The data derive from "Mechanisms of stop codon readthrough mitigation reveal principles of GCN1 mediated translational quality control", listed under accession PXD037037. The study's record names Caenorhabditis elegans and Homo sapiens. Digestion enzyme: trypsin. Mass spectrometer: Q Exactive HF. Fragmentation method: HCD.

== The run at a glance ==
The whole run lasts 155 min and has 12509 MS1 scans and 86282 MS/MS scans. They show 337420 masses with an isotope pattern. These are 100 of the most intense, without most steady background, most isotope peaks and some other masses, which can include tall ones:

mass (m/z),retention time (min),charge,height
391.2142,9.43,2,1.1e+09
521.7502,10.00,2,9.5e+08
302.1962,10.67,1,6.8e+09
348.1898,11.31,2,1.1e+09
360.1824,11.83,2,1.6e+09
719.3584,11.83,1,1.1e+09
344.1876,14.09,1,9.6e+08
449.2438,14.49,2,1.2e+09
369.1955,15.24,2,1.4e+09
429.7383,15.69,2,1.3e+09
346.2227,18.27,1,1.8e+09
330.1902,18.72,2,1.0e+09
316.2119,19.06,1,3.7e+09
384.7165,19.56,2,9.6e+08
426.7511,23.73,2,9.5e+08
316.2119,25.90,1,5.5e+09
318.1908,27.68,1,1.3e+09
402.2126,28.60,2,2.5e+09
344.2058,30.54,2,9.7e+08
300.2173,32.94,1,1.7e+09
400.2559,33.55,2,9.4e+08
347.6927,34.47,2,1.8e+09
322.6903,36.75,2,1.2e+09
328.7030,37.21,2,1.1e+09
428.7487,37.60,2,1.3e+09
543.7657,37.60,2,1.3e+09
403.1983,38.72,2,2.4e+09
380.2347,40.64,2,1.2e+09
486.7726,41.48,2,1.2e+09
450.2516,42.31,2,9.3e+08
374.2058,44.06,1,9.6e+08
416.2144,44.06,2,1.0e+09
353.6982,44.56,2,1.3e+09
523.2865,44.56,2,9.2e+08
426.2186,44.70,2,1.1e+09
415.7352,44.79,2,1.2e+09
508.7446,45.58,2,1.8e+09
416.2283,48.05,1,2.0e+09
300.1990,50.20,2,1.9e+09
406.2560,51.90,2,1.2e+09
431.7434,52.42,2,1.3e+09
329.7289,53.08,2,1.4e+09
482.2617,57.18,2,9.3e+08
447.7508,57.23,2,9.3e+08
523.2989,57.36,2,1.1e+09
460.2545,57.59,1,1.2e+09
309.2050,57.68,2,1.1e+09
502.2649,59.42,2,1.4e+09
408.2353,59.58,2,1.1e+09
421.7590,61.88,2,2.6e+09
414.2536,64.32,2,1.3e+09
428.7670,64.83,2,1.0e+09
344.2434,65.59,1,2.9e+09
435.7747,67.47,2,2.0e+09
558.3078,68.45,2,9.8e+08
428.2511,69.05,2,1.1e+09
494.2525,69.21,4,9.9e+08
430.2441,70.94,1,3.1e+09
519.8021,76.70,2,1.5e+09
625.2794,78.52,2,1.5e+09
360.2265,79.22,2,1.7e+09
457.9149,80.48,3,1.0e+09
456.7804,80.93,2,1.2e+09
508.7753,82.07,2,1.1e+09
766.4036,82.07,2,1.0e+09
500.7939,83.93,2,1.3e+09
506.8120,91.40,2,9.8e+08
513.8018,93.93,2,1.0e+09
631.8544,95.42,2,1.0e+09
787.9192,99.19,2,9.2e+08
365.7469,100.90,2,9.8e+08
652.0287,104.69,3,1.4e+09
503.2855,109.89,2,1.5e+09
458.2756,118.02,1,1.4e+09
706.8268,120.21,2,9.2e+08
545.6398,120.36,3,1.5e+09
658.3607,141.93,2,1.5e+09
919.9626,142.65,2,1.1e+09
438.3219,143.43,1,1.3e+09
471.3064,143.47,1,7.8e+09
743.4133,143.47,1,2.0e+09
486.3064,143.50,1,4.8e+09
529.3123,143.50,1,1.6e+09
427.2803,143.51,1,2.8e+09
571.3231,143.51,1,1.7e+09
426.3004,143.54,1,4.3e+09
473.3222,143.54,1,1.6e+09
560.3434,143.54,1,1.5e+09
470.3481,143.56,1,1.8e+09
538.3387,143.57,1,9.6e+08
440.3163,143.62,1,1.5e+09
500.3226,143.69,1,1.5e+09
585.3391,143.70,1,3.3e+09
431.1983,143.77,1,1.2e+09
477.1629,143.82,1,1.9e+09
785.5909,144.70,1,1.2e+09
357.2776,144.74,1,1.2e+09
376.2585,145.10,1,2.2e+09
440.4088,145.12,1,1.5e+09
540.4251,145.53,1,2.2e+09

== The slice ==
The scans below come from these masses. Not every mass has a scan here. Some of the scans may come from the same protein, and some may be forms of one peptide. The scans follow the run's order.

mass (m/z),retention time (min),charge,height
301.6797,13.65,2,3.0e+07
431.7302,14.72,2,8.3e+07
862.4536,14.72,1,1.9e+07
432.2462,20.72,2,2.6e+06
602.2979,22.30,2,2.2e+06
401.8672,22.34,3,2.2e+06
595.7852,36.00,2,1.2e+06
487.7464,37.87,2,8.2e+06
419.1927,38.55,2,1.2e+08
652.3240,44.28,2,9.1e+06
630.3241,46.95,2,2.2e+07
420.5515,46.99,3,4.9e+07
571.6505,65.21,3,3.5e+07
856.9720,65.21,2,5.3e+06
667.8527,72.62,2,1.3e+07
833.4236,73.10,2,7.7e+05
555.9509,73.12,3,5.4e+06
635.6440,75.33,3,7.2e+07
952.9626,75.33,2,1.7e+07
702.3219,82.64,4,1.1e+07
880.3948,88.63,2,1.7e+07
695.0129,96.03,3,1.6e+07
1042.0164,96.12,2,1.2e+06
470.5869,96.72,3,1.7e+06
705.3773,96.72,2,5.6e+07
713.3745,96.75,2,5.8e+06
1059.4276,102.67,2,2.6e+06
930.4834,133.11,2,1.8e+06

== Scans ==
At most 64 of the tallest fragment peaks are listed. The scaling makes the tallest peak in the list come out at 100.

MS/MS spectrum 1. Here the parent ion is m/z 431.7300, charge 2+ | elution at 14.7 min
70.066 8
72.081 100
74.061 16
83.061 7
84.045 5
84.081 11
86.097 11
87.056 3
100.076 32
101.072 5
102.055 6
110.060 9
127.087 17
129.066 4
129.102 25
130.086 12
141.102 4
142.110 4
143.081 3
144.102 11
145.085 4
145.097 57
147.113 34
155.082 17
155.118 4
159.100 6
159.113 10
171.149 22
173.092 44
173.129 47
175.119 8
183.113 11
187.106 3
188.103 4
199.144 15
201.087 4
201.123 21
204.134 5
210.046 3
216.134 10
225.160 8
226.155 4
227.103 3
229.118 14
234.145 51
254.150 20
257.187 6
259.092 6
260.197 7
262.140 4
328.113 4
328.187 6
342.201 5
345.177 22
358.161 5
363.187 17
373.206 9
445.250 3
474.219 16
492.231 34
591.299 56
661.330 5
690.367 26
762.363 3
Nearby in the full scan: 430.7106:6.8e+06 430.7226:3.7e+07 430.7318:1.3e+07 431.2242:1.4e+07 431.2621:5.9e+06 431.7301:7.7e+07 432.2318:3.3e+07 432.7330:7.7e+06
Possible peptides: {"ATVVEESK": "99%"}
From: ANK_REP_REGION domain-containing protein (CELE_R31.2, Q22015)
Fragment assignments: imm(V) (72.081) | imm(T) (74.061) | imm(E-H2O) (84.045) | imm(K-NH3) (84.081) | imm(E) (102.055) | y1-H2O (129.102) | y1-NH3 (130.086) | a2 (145.097) | y1 (147.113) | b2-H2O (155.082) | int VV-CO (171.149) | b2 (173.092) | int TV-CO (173.129) | int TV-H2O (183.113) | int VV (199.144) | int TV (201.123) | y2-H2O (216.134) | int VE (229.118) | y2 (234.145) | b3-H2O (254.150) | int EE (259.092) | int VVE (328.187) | y3-H2O (345.177) | int VEE (358.161) | y3 (363.187) | y4-H2O (474.219) | y4 (492.231) | y5 (591.299) | y6 (690.367)

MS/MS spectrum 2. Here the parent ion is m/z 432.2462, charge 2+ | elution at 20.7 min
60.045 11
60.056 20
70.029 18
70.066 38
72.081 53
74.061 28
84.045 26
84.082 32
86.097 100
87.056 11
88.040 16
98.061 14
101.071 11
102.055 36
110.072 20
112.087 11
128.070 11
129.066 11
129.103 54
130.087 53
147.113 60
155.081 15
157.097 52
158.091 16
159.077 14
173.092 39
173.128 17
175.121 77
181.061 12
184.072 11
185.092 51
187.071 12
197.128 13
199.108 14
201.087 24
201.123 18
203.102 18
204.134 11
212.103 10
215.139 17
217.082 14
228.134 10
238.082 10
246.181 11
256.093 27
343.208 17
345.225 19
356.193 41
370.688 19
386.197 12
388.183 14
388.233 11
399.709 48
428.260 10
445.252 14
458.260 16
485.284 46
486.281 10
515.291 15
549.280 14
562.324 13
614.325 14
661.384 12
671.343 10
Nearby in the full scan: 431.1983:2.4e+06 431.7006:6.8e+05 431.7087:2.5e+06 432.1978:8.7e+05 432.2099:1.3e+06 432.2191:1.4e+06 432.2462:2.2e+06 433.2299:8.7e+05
Possible peptides: {"TTVINTSK": "90%"}
From: Flavin-containing monooxygenase (fmo-1, G5EDP6)
Fragment assignments: imm(S) (60.045) | imm(V) (72.081) | a1 (74.061) | imm(K-NH3) (84.082) | imm(L/I) (86.097) | imm(N) (87.056) | y1-H2O (129.103) | y1-NH3 (130.087) | y1 (147.113) | b2-H2O (185.092) | b2 (203.102) | y5 (562.324) | y6 (661.384)

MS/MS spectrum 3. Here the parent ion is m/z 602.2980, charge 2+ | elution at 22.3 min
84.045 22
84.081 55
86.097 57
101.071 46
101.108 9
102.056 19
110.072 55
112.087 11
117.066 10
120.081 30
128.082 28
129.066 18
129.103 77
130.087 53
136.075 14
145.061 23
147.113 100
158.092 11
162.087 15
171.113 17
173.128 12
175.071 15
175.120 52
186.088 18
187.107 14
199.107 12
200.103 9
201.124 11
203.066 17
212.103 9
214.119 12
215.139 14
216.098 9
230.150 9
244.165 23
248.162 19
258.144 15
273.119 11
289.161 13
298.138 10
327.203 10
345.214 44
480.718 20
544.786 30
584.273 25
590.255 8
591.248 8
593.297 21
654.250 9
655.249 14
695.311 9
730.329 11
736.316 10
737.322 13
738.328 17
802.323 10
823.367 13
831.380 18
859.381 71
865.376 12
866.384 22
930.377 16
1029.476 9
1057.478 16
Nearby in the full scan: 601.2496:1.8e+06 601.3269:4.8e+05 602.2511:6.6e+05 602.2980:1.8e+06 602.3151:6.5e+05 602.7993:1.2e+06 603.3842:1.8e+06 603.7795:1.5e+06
Possible peptides: {"DSLEREEPTK": "99%"}
From: SAX-2 (sax-2, Q5UBX5)
Fragment assignments: imm(E-H2O) (84.045) | imm(K-NH3) (84.081) | imm(L/I) (86.097) | imm(K) (101.108) | imm(E) (102.056) | imm(R-NH3) (112.087) | y1-H2O (129.103) | y1-NH3 (130.087) | y1 (147.113) | a2 (175.071) | b2 (203.066) | y2-H2O (230.150) | y2 (248.162) | b3-H2O (298.138) | y3-H2O (327.203) | y3 (345.214) | y9++ (544.786) | b5-NH3 (584.273) | parent-H2O++ (593.297) | b6 (730.329) | a7 (831.380) | b7 (859.381) | b9 (1057.478)

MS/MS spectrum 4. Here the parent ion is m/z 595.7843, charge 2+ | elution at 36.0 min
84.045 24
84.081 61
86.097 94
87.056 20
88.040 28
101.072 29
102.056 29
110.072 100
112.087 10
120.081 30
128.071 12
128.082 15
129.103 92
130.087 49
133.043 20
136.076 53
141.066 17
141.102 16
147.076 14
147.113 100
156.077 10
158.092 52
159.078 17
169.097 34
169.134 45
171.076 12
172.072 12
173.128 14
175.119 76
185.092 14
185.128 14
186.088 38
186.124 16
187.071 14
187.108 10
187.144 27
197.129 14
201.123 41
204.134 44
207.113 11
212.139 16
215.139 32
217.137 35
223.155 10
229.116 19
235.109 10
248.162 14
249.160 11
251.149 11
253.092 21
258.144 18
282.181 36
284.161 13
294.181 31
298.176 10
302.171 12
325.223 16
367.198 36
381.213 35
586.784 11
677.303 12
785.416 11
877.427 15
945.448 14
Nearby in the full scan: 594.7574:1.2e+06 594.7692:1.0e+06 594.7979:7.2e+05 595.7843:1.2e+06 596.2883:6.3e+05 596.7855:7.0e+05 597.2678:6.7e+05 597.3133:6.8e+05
Possible peptides: {"NAQSLQNMER": "90%"}
From: SAX-2 (sax-2, Q5UBX5)
Fragment assignments: imm(E-H2O) (84.045) | imm(L/I) (86.097) | a1 (87.056) | imm(Q) (101.072) | imm(E) (102.056) | imm(R-NH3) (112.087) | a2 (158.092) | y1 (175.119) | b2 (186.088) | parent-H2O++ (586.784) | y5 (677.303) | y7 (877.427)

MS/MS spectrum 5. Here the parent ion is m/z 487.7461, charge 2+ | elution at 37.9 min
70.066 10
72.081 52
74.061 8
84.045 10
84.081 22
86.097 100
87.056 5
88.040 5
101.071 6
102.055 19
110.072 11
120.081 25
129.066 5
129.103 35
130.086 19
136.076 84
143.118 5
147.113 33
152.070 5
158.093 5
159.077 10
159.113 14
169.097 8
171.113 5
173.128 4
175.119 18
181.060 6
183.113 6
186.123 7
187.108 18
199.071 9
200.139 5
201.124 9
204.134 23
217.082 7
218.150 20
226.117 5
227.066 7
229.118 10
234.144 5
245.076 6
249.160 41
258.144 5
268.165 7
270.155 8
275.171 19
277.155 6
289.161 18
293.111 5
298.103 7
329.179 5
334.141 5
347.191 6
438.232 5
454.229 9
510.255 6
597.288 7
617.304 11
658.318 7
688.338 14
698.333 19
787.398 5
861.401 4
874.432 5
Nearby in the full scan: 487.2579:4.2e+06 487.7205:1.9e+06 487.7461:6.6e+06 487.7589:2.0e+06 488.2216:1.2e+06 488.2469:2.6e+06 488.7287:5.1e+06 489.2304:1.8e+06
Possible peptides: {"LYTSYEAK": "99%"}
From: Clustered mitochondria protein homolog (clu-1, P34466)
Fragment assignments: imm(T) (74.061) | imm(E-H2O) (84.045) | imm(K-NH3) (84.081) | imm(L/I) (86.097) | imm(E) (102.055) | y1-H2O (129.103) | y1-NH3 (130.086) | imm(Y) (136.076) | y1 (147.113) | y2-H2O (200.139) | y2-NH3 (201.124) | y2 (218.150) | a2 (249.160) | b2 (277.155) | int YE (293.111) | y3-H2O (329.179) | y3 (347.191) | y4 (510.255) | y5 (597.288) | y6 (698.333) | y7 (861.401)

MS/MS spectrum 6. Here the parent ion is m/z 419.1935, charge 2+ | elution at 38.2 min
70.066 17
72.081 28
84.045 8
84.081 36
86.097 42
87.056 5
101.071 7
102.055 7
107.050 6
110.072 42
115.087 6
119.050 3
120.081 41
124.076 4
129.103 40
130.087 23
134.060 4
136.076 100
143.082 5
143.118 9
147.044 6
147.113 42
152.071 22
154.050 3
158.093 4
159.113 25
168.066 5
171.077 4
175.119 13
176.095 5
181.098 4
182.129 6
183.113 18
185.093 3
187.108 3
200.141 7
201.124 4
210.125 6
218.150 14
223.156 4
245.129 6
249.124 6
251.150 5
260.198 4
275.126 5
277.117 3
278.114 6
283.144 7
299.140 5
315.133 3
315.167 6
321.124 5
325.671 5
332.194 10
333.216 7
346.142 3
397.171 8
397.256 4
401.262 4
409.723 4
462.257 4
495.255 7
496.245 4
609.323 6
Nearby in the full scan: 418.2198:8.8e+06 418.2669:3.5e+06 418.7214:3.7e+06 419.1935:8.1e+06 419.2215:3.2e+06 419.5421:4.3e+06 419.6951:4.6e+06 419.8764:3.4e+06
Possible peptides: no reliable match

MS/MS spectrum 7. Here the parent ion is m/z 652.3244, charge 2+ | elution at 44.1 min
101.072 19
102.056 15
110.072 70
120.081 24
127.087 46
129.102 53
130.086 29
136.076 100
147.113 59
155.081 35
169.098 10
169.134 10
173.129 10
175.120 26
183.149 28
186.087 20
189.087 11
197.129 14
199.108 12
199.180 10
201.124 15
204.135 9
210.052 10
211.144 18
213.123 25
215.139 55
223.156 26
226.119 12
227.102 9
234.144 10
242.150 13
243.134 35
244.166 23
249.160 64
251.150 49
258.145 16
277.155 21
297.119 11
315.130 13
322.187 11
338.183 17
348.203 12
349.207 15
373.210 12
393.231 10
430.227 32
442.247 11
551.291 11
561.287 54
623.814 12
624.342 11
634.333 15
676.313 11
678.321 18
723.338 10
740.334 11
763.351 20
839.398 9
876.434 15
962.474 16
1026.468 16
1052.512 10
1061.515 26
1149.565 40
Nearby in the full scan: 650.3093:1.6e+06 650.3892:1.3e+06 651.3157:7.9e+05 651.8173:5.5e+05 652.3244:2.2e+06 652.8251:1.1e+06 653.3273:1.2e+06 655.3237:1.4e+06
Possible peptides: {"GPPGGVVSSGGGGYR": "75%", "none of these": "25%"}
Fragment assignments: a2 (127.087) | imm(Y) (136.076) | b2 (155.081) | y1 (175.120) | y2 (338.183) | int VVSS (373.210) | y14++ (623.814) | y8 (740.334) | y9 (839.398) | y12 (1052.512) | y13 (1149.565)

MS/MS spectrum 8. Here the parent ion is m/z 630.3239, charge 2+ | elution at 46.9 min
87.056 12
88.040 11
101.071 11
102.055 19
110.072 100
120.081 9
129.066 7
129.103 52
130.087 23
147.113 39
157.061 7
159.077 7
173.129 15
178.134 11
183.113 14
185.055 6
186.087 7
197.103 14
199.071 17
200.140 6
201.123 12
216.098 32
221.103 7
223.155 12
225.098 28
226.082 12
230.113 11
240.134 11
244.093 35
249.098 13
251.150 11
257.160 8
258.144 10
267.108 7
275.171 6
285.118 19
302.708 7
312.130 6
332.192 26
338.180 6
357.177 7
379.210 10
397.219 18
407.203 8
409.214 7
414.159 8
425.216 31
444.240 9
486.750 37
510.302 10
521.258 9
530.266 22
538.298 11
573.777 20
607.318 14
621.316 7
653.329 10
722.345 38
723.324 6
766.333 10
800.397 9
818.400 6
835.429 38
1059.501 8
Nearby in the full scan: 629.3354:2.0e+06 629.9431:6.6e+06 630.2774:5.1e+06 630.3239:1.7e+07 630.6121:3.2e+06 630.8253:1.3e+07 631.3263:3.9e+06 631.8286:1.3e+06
Possible peptides: {"LSSHIDFQGQK": "99%"}
From: Signal peptidase complex subunit 1 (spcs-1, O44953)
Fragment assignments: imm(D) (88.040) | imm(Q) (101.071) | imm(H) (110.072) | imm(F) (120.081) | y1-H2O (129.103) | y1-NH3 (130.087) | y1 (147.113) | a2 (173.129) | b2-H2O (183.113) | int QG (186.087) | int SH-CO (197.103) | b2 (201.123) | int HI-CO (223.155) | int SH (225.098) | int HI (251.150) | y2-H2O (257.160) | y2-NH3 (258.144) | y2 (275.171) | int SSH (312.130) | y3 (332.192) | int SHI (338.180) | a4 (397.219) | b4-H2O (407.203) | y7-H2O++ (409.214) | b4 (425.216) | y8++ (486.750) | a5 (510.302) | y9-H2O++ (521.258) | y9++ (530.266) | b5 (538.298) | y10++ (573.777) | y5 (607.318) | parent-H2O++ (621.316) | b6 (653.329) | y6 (722.345) | b7 (800.397) | y7-NH3 (818.400) | y7 (835.429)

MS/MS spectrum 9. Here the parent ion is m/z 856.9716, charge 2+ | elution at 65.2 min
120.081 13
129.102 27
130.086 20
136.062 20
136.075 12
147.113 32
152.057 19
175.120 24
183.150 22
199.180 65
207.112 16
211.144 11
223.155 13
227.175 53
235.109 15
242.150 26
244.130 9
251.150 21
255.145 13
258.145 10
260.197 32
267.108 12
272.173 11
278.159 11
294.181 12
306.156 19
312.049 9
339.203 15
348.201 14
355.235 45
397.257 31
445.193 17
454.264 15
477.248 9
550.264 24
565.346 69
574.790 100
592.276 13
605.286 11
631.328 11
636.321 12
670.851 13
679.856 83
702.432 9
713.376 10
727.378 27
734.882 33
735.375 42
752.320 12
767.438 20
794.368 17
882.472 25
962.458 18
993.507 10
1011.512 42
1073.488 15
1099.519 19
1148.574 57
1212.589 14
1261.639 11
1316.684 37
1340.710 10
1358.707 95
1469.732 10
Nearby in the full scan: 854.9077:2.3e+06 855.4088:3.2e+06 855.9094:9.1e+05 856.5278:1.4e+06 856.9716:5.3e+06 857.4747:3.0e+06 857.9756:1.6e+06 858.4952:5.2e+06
Possible peptides: {"ILQPIHEDTTPAHLK": "99%"}
From: K Homology domain-containing protein (CELE_E02D9.1, Q8MXD9)
Fragment assignments: y1-H2O (129.102) | y1-NH3 (130.086) | y1 (147.113) | int PI-CO (183.150) | a2 (199.180) | int PI (211.144) | int IH-CO (223.155) | b2 (227.175) | int LQ (242.150) | int IH (251.150) | y2 (260.197) | int HE (267.108) | int PAH (306.156) | int LQP (339.203) | int PIH (348.201) | b3 (355.235) | y3 (397.257) | int PIHE (477.248) | y5 (565.346) | int PIHED (592.276) | y11++ (631.328) | y12-H2O++ (670.851) | y12++ (679.856) | b6 (702.432) | b13++ (727.378) | y13-H2O++ (734.882) | y13-NH3++ (735.375) | y7 (767.438) | y8 (882.472) | y9-H2O (993.507) | y9 (1011.512) | y11 (1261.639) | b12 (1316.684) | y12-H2O (1340.710) | y12 (1358.707) | y13-NH3 (1469.732)

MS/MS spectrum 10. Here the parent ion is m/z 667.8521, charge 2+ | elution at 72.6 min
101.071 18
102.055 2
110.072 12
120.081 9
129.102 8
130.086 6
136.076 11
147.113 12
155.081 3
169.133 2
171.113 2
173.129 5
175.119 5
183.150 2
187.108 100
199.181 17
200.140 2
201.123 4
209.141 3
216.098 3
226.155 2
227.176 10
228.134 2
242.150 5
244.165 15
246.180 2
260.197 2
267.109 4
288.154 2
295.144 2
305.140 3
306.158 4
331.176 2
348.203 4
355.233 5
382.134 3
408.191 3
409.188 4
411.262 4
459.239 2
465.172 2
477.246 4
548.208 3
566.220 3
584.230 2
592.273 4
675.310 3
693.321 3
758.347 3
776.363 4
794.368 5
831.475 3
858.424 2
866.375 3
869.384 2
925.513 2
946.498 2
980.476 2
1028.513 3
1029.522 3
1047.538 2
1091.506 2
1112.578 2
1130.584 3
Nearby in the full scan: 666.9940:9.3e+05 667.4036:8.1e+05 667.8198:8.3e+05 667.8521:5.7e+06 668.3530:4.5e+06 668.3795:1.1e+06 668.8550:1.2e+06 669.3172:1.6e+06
Relative to scan 9, this peptide measures about 378.24 Da lighter. Shared peaks include scan 9's b2 and b3. Moved by the same mass: scan 9's y5 to 187.108 (y2 here), y12 to 980.476 (y9 here).
Possible peptides: {"ILQPIHEDTTPA": "99%"}
From: K Homology domain-containing protein (CELE_E02D9.1, Q8MXD9)
Fragment assignments: imm(Q) (101.071) | imm(E) (102.055) | imm(H) (110.072) | y2 (187.108) | a2 (199.181) | b2 (227.176) | int LQ (242.150) | int HE (267.109) | y3 (288.154) | int PIH (348.203) | b3 (355.233) | int HED (382.134) | int PIHE (477.246) | int PIHED (592.273) | int PIHEDT (693.321) | b7 (831.475) | b8 (946.498) | y9 (980.476) | b9-H2O (1029.522) | b9 (1047.538) | y10-NH3 (1091.506) | b10-H2O (1130.584)

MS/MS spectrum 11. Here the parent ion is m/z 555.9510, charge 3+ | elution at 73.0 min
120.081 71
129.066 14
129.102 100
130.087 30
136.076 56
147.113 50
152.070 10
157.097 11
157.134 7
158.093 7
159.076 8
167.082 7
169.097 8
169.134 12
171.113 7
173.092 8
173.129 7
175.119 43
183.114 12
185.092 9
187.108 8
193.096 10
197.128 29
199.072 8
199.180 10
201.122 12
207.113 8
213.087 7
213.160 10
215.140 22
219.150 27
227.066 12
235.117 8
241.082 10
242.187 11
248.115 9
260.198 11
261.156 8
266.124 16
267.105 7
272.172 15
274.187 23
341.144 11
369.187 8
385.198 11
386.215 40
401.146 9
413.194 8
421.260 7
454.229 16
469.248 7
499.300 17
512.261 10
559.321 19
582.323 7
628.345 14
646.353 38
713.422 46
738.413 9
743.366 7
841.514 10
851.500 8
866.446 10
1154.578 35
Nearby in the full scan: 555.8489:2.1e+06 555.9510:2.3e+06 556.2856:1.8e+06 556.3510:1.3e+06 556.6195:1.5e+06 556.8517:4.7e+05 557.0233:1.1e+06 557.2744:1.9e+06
Possible peptides: {"VFGAHPTVNDELPNR": "90%"}
From: Flavin-containing monooxygenase (fmo-1, G5EDP6)
Fragment assignments: imm(F) (120.081) | y1-NH3 (158.093) | y1 (175.119) | a2 (219.150) | int GAH (266.124) | y3-NH3 (369.187) | y3 (386.215) | int FGAH (413.194) | int ELPN (454.229) | y4 (499.300) | b5 (512.261) | y5 (628.345) | y6 (743.366) | y10 (1154.578)

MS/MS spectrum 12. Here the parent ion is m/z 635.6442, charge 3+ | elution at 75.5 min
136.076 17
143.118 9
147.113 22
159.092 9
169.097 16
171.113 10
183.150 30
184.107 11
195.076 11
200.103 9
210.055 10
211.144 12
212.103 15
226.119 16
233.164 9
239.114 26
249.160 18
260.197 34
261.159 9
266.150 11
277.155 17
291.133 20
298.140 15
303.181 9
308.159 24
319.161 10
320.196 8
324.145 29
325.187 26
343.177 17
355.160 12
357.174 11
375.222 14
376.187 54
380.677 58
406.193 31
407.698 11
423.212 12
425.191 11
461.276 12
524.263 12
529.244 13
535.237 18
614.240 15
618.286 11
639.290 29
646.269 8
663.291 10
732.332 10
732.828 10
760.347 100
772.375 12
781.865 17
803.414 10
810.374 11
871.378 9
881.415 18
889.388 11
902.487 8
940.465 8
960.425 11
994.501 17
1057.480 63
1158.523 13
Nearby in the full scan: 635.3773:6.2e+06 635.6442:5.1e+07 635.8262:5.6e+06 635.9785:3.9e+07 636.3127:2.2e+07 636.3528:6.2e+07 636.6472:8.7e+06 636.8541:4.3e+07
Possible peptides: {"NPIVWHTPAEPQESGDK": "99%"}
From: Signal peptidase complex subunit 1 (spcs-1, O44953)
Fragment assignments: y1 (147.113) | imm(W) (159.092) | int PA (169.097) | int PI-CO (183.150) | a2 (184.107) | b2-NH3 (195.076) | int PI (211.144) | b2 (212.103) | int PQ (226.119) | int HT (239.114) | int PAE (298.140) | b3-NH3 (308.159) | y3 (319.161) | int WH (324.145) | b3 (325.187) | int EPQ (355.160) | y7++ (380.677) | y4 (406.193) | int VWH (423.212) | int WHT (425.191) | int VWHT (524.263) | y10++ (529.244) | y5 (535.237) | int PQESGD (614.240) | y12-H2O++ (639.290) | y6-NH3 (646.269) | y6 (663.291) | y13-H2O++ (732.332) | y13-NH3++ (732.828) | y7 (760.347) | y14-H2O++ (781.865) | y8-H2O (871.378) | y8 (889.388) | y9 (960.425) | y10 (1057.480) | y11 (1158.523)

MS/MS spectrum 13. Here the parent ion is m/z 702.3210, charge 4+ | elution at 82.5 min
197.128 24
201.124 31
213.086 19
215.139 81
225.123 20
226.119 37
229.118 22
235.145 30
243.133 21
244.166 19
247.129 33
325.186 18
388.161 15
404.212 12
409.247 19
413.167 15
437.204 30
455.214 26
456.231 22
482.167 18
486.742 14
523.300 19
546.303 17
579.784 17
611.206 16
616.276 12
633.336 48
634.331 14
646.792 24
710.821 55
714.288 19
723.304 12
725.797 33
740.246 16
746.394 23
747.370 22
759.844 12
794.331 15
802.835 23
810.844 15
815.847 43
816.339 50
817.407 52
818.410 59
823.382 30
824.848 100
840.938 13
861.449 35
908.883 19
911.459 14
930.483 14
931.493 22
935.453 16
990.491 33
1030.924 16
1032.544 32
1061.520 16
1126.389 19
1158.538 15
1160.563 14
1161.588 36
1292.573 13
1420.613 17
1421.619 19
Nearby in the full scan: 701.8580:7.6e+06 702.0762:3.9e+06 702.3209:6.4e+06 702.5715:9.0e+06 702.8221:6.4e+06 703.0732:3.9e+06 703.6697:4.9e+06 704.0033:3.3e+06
Possible peptides: {"NDDHEEQEEPRAPTPAEDLSHYVK": "99%"}
From: ANK_REP_REGION domain-containing protein (CELE_R31.2, Q22015)
Fragment assignments: int SHY (388.161) | y3 (409.247) | int PAED (413.167) | b4 (482.167) | y8-H2O++ (486.742) | int PRAPT (523.300) | y4 (546.303) | y10++ (579.784) | b5 (611.206) | y5 (633.336) | b12++ (725.797) | b6 (740.246) | b14-H2O++ (815.847) | b14-NH3++ (816.339) | b14++ (824.848) | y15++ (840.938) | y7 (861.449) | b16++ (908.883) | y8 (990.491) | b18++ (1030.924) | y9 (1061.520) | b9 (1126.389)

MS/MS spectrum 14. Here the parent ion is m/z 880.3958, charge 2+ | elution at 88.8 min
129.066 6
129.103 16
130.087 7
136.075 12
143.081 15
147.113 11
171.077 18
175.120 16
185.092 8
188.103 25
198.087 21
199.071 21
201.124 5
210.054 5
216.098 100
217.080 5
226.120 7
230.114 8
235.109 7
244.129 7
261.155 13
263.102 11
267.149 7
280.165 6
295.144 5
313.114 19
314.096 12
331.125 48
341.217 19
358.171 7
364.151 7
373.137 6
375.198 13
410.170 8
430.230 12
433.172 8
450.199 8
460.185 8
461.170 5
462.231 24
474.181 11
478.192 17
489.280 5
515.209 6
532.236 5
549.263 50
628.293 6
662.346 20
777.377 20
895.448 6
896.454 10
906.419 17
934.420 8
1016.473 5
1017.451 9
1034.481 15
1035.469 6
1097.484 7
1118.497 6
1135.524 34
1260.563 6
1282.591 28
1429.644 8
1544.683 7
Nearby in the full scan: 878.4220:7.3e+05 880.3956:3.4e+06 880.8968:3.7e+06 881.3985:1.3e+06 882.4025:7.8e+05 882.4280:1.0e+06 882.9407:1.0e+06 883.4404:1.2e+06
Possible peptides: {"NTDFFTQEDISSNNK": "99%"}
From: Lysozyme-like protein 1 (lys-1, O62415)
Fragment assignments: y1-H2O (129.103) | y1-NH3 (130.087) | y1 (147.113) | a2 (188.103) | b2-H2O (198.087) | b2-NH3 (199.071) | int IS (201.124) | b2 (216.098) | int TD (217.080) | int TQ (230.114) | int DF-CO (235.109) | y2-NH3 (244.129) | y2 (261.155) | int DF (263.102) | int FF-CO (267.149) | int FF (295.144) | b3-H2O (313.114) | b3-NH3 (314.096) | b3 (331.125) | y3-NH3 (358.171) | int TDF (364.151) | int QED (373.137) | y3 (375.198) | int DFF (410.170) | a4 (450.199) | b4-H2O (460.185) | b4-NH3 (461.170) | y4 (462.231) | int TQED (474.181) | b4 (478.192) | y5-NH3 (532.236) | y5 (549.263) | y6 (662.346) | y7 (777.377) | y8 (906.419) | y9-H2O (1016.473) | y9-NH3 (1017.451) | y9 (1034.481) | y10-NH3 (1118.497) | y10 (1135.524) | y11 (1282.591) | y13 (1544.683)

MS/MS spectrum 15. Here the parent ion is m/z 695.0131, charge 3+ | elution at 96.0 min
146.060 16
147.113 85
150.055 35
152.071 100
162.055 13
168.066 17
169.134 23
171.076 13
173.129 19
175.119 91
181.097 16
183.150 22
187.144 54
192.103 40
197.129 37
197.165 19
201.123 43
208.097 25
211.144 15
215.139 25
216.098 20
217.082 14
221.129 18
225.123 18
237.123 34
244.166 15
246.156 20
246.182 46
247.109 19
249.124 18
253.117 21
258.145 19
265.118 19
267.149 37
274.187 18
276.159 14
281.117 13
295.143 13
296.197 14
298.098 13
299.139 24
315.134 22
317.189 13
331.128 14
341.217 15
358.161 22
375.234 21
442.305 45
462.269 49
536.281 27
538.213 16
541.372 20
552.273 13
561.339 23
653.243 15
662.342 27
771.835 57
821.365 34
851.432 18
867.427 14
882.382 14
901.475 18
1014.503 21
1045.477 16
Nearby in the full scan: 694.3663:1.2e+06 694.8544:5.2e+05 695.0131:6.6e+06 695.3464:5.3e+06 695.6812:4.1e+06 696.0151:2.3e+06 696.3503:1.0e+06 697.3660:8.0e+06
Possible peptides: unassigned

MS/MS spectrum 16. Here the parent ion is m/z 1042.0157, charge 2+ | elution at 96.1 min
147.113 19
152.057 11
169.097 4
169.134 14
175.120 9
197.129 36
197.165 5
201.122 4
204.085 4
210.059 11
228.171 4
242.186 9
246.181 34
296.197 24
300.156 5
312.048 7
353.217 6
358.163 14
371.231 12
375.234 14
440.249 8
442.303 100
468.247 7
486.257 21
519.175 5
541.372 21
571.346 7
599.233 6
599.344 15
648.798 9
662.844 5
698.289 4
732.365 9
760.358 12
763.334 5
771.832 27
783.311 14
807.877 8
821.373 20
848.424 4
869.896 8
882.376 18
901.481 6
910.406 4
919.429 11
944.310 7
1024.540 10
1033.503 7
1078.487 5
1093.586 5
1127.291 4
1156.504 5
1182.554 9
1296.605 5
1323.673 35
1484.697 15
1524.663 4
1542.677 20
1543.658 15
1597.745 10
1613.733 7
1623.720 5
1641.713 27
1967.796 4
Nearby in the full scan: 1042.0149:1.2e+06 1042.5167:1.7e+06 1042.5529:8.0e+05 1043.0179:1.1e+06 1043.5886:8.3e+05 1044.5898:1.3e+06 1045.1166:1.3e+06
Possible peptides: none found

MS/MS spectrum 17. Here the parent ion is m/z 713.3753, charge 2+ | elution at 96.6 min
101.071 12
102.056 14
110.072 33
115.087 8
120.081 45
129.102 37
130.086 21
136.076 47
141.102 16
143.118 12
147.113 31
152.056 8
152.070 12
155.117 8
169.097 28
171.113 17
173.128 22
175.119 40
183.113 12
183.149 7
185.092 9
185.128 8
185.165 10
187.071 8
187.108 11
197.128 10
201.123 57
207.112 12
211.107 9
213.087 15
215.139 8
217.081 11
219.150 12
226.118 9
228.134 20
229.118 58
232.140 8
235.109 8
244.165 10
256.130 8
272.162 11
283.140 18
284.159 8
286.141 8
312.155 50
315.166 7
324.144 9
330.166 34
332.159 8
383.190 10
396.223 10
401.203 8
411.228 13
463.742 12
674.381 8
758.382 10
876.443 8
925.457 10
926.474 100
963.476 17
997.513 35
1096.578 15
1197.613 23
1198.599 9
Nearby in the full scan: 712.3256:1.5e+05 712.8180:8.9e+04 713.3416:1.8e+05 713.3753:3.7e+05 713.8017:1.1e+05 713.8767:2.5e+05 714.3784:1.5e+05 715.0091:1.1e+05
Possible peptides: {"VETVAP(ox)AYIAYGR": "35%", "none of these": "65%"}
From: K Homology domain-containing protein (CELE_E02D9.1, Q8MXD9), if the peptide is right
Fragment assignments: imm(E) (102.056) | imm(Y) (136.076) | int VA-CO (143.118) | int VA (171.113) | y1 (175.119) | int AP(ox) (185.092) | int IA (185.128) | a2 (201.123) | int AY-CO (207.112) | b2-H2O (211.107) | b2 (229.118) | y2 (232.140) | int AY (235.109) | int AP(ox)A (256.130) | int TVA (272.162) | int VAP(ox) (284.159) | b3-H2O (312.155) | b3 (330.166) | int ETVA (401.203) | b4-H2O (411.228) | y8++ (463.742) | y8 (926.474) | y9 (997.513) | y10 (1096.578)

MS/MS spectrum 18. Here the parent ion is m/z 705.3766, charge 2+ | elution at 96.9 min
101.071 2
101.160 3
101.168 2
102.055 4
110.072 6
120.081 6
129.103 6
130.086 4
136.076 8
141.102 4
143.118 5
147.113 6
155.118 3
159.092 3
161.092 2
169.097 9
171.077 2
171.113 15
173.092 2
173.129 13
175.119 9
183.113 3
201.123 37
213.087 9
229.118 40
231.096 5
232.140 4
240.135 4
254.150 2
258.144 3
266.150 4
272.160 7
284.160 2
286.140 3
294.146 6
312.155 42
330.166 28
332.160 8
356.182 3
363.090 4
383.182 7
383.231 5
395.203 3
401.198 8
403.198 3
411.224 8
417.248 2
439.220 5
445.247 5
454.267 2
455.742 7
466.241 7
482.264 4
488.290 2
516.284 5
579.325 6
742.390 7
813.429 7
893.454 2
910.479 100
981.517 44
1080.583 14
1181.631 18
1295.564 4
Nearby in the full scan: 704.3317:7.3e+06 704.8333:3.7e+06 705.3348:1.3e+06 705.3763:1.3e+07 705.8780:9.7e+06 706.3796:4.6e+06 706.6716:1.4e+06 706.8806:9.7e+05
Possible peptides: {"VETVAPAYIAYGR": "99%"}
From: K Homology domain-containing protein (CELE_E02D9.1, Q8MXD9)
Fragment assignments: imm(E) (102.055) | imm(Y) (136.076) | int AP-CO (141.102) | int VA-CO (143.118) | int AP (169.097) | int VA (171.113) | y1 (175.119) | a2 (201.123) | int ET-H2O (213.087) | b2 (229.118) | int ET (231.096) | y2 (232.140) | int APA (240.135) | int TVA-H2O (254.150) | int TVA (272.160) | b3-H2O (312.155) | b3 (330.166) | int PAY (332.160) | y3 (395.203) | int APAY (403.198) | b4-H2O (411.224) | int PAYI (445.247) | y8++ (455.742) | y4 (466.241) | b5-H2O (482.264) | int PAYIA (516.284) | y5 (579.325) | y6 (742.390) | y7 (813.429) | y8-NH3 (893.454) | y8 (910.479) | y9 (981.517) | y10 (1080.583) | y11 (1181.631)

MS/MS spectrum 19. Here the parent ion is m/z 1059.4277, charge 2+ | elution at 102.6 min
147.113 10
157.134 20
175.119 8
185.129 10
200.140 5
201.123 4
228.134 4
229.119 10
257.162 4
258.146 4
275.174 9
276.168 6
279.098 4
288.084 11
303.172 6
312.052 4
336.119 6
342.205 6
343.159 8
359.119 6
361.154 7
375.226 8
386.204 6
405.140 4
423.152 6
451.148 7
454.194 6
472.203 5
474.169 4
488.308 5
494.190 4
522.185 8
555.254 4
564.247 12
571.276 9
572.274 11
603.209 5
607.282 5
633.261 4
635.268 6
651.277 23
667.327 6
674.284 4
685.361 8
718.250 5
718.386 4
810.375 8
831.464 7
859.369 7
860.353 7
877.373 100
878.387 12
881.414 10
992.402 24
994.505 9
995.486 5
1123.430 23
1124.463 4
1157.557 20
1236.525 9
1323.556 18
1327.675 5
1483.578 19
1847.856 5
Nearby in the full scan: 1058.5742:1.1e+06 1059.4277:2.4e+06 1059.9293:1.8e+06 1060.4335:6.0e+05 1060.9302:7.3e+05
Possible peptides: {"AIDDGYC(cam)SLMDPESC(cam)EQK": "99%"}
From: Eukaryotic translation initiation factor 5A-2 (iff-2, Q20751)
Fragment assignments: y1 (147.113) | a2 (157.134) | b2 (185.129) | int SL (201.123) | int ID (229.119) | y2-H2O (257.162) | y2-NH3 (258.146) | y2 (275.174) | int DDG (288.084) | int DGY (336.119) | int C(cam)SL (361.154) | y3-H2O (386.204) | int DDGY (451.148) | b5-H2O (454.194) | b5 (472.203) | int PESC(cam) (474.169) | y4 (564.247) | int PESC(cam)E (603.209) | y5-H2O (633.261) | b6 (635.268) | y5 (651.277) | y7-H2O (859.369) | y7-NH3 (860.353) | y7 (877.373) | y8 (992.402) | y9 (1123.430) | y10 (1236.525) | y11 (1323.556) | y12 (1483.578)

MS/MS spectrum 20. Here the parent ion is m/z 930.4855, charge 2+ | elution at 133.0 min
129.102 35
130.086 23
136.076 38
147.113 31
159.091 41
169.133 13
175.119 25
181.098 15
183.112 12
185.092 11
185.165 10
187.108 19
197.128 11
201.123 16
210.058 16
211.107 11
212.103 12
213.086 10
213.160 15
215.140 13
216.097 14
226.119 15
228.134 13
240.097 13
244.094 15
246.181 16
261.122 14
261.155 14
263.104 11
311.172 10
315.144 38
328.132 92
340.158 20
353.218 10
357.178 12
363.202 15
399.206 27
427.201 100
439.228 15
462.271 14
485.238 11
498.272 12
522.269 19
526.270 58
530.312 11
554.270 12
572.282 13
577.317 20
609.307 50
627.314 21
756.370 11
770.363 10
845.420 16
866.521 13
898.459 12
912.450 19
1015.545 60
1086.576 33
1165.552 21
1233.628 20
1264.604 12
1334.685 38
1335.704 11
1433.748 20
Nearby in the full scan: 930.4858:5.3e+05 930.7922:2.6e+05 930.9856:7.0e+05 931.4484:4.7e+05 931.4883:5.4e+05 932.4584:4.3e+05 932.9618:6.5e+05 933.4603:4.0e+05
Possible peptides: unidentified

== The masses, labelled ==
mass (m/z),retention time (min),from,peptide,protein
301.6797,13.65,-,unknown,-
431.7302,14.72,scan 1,ATVVEESK,ANK_REP_REGION domain-containing protein (Q22015)
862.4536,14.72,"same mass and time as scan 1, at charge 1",ATVVEESK,ANK_REP_REGION domain-containing protein (Q22015)
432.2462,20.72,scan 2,TTVINTSK,fmo-1
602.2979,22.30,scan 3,DSLEREEPTK,sax-2
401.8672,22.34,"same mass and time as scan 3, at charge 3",DSLEREEPTK,sax-2
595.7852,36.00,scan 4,NAQSLQNMER,sax-2
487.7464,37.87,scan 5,LYTSYEAK,clu-1
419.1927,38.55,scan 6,unknown,-
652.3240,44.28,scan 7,GPPGGVVSSGGGGYR (uncertain),-
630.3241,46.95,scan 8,LSSHIDFQGQK,spcs-1
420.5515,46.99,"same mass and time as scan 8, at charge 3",LSSHIDFQGQK,spcs-1
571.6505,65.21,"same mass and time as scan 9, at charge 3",ILQPIHEDTTPAHLK,K Homology domain-containing protein (Q8MXD9)
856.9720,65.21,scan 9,ILQPIHEDTTPAHLK,K Homology domain-containing protein (Q8MXD9)
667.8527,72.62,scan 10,ILQPIHEDTTPA,K Homology domain-containing protein (Q8MXD9)
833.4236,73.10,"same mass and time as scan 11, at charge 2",VFGAHPTVNDELPNR,fmo-1
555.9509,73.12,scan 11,VFGAHPTVNDELPNR,fmo-1
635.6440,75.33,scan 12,NPIVWHTPAEPQESGDK,spcs-1
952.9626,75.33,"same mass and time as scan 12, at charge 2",NPIVWHTPAEPQESGDK,spcs-1
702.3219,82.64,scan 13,NDDHEEQEEPRAPTPAEDLSHYVK,ANK_REP_REGION domain-containing protein (Q22015)
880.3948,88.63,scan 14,NTDFFTQEDISSNNK,lys-1
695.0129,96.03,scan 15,unknown,-
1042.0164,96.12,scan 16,unknown,-
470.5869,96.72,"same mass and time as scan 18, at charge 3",VETVAPAYIAYGR,K Homology domain-containing protein (Q8MXD9)
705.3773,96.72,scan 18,VETVAPAYIAYGR,K Homology domain-containing protein (Q8MXD9)
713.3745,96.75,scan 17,VETVAP(ox)AYIAYGR (only a guess),"K Homology domain-containing protein (Q8MXD9), if the peptide is right"
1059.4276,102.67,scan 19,AIDDGYC(cam)SLMDPESC(cam)EQK,iff-2
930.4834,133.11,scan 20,unknown,-

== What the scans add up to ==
- Scans 1 and 13: 2 peptides of ANK_REP_REGION domain-containing protein (CELE_R31.2, Q22015). These scans cover residues 300-323 and 435-442 of its 489 residues.
- Scans 2 and 11: 2 peptides of Flavin-containing monooxygenase (fmo-1, G5EDP6). These scans cover residues 59-66 and 279-293 of its 533 residues.
- Scans 3 and 4: 2 peptides of SAX-2 (sax-2, Q5UBX5). These scans cover residues 1587-1596 and 2880-2889 of its 2914 residues.
- Scans 8 and 12: 2 peptides of Signal peptidase complex subunit 1 (spcs-1, O44953). These scans cover residues 15-25 and 81-97 of its 105 residues.
- Scans 9, 10 and 18: 3 peptides of K Homology domain-containing protein (CELE_E02D9.1, Q8MXD9). These scans cover residues 204-216 and 227-241 of its 315 residues. Scan 17 may belong here too.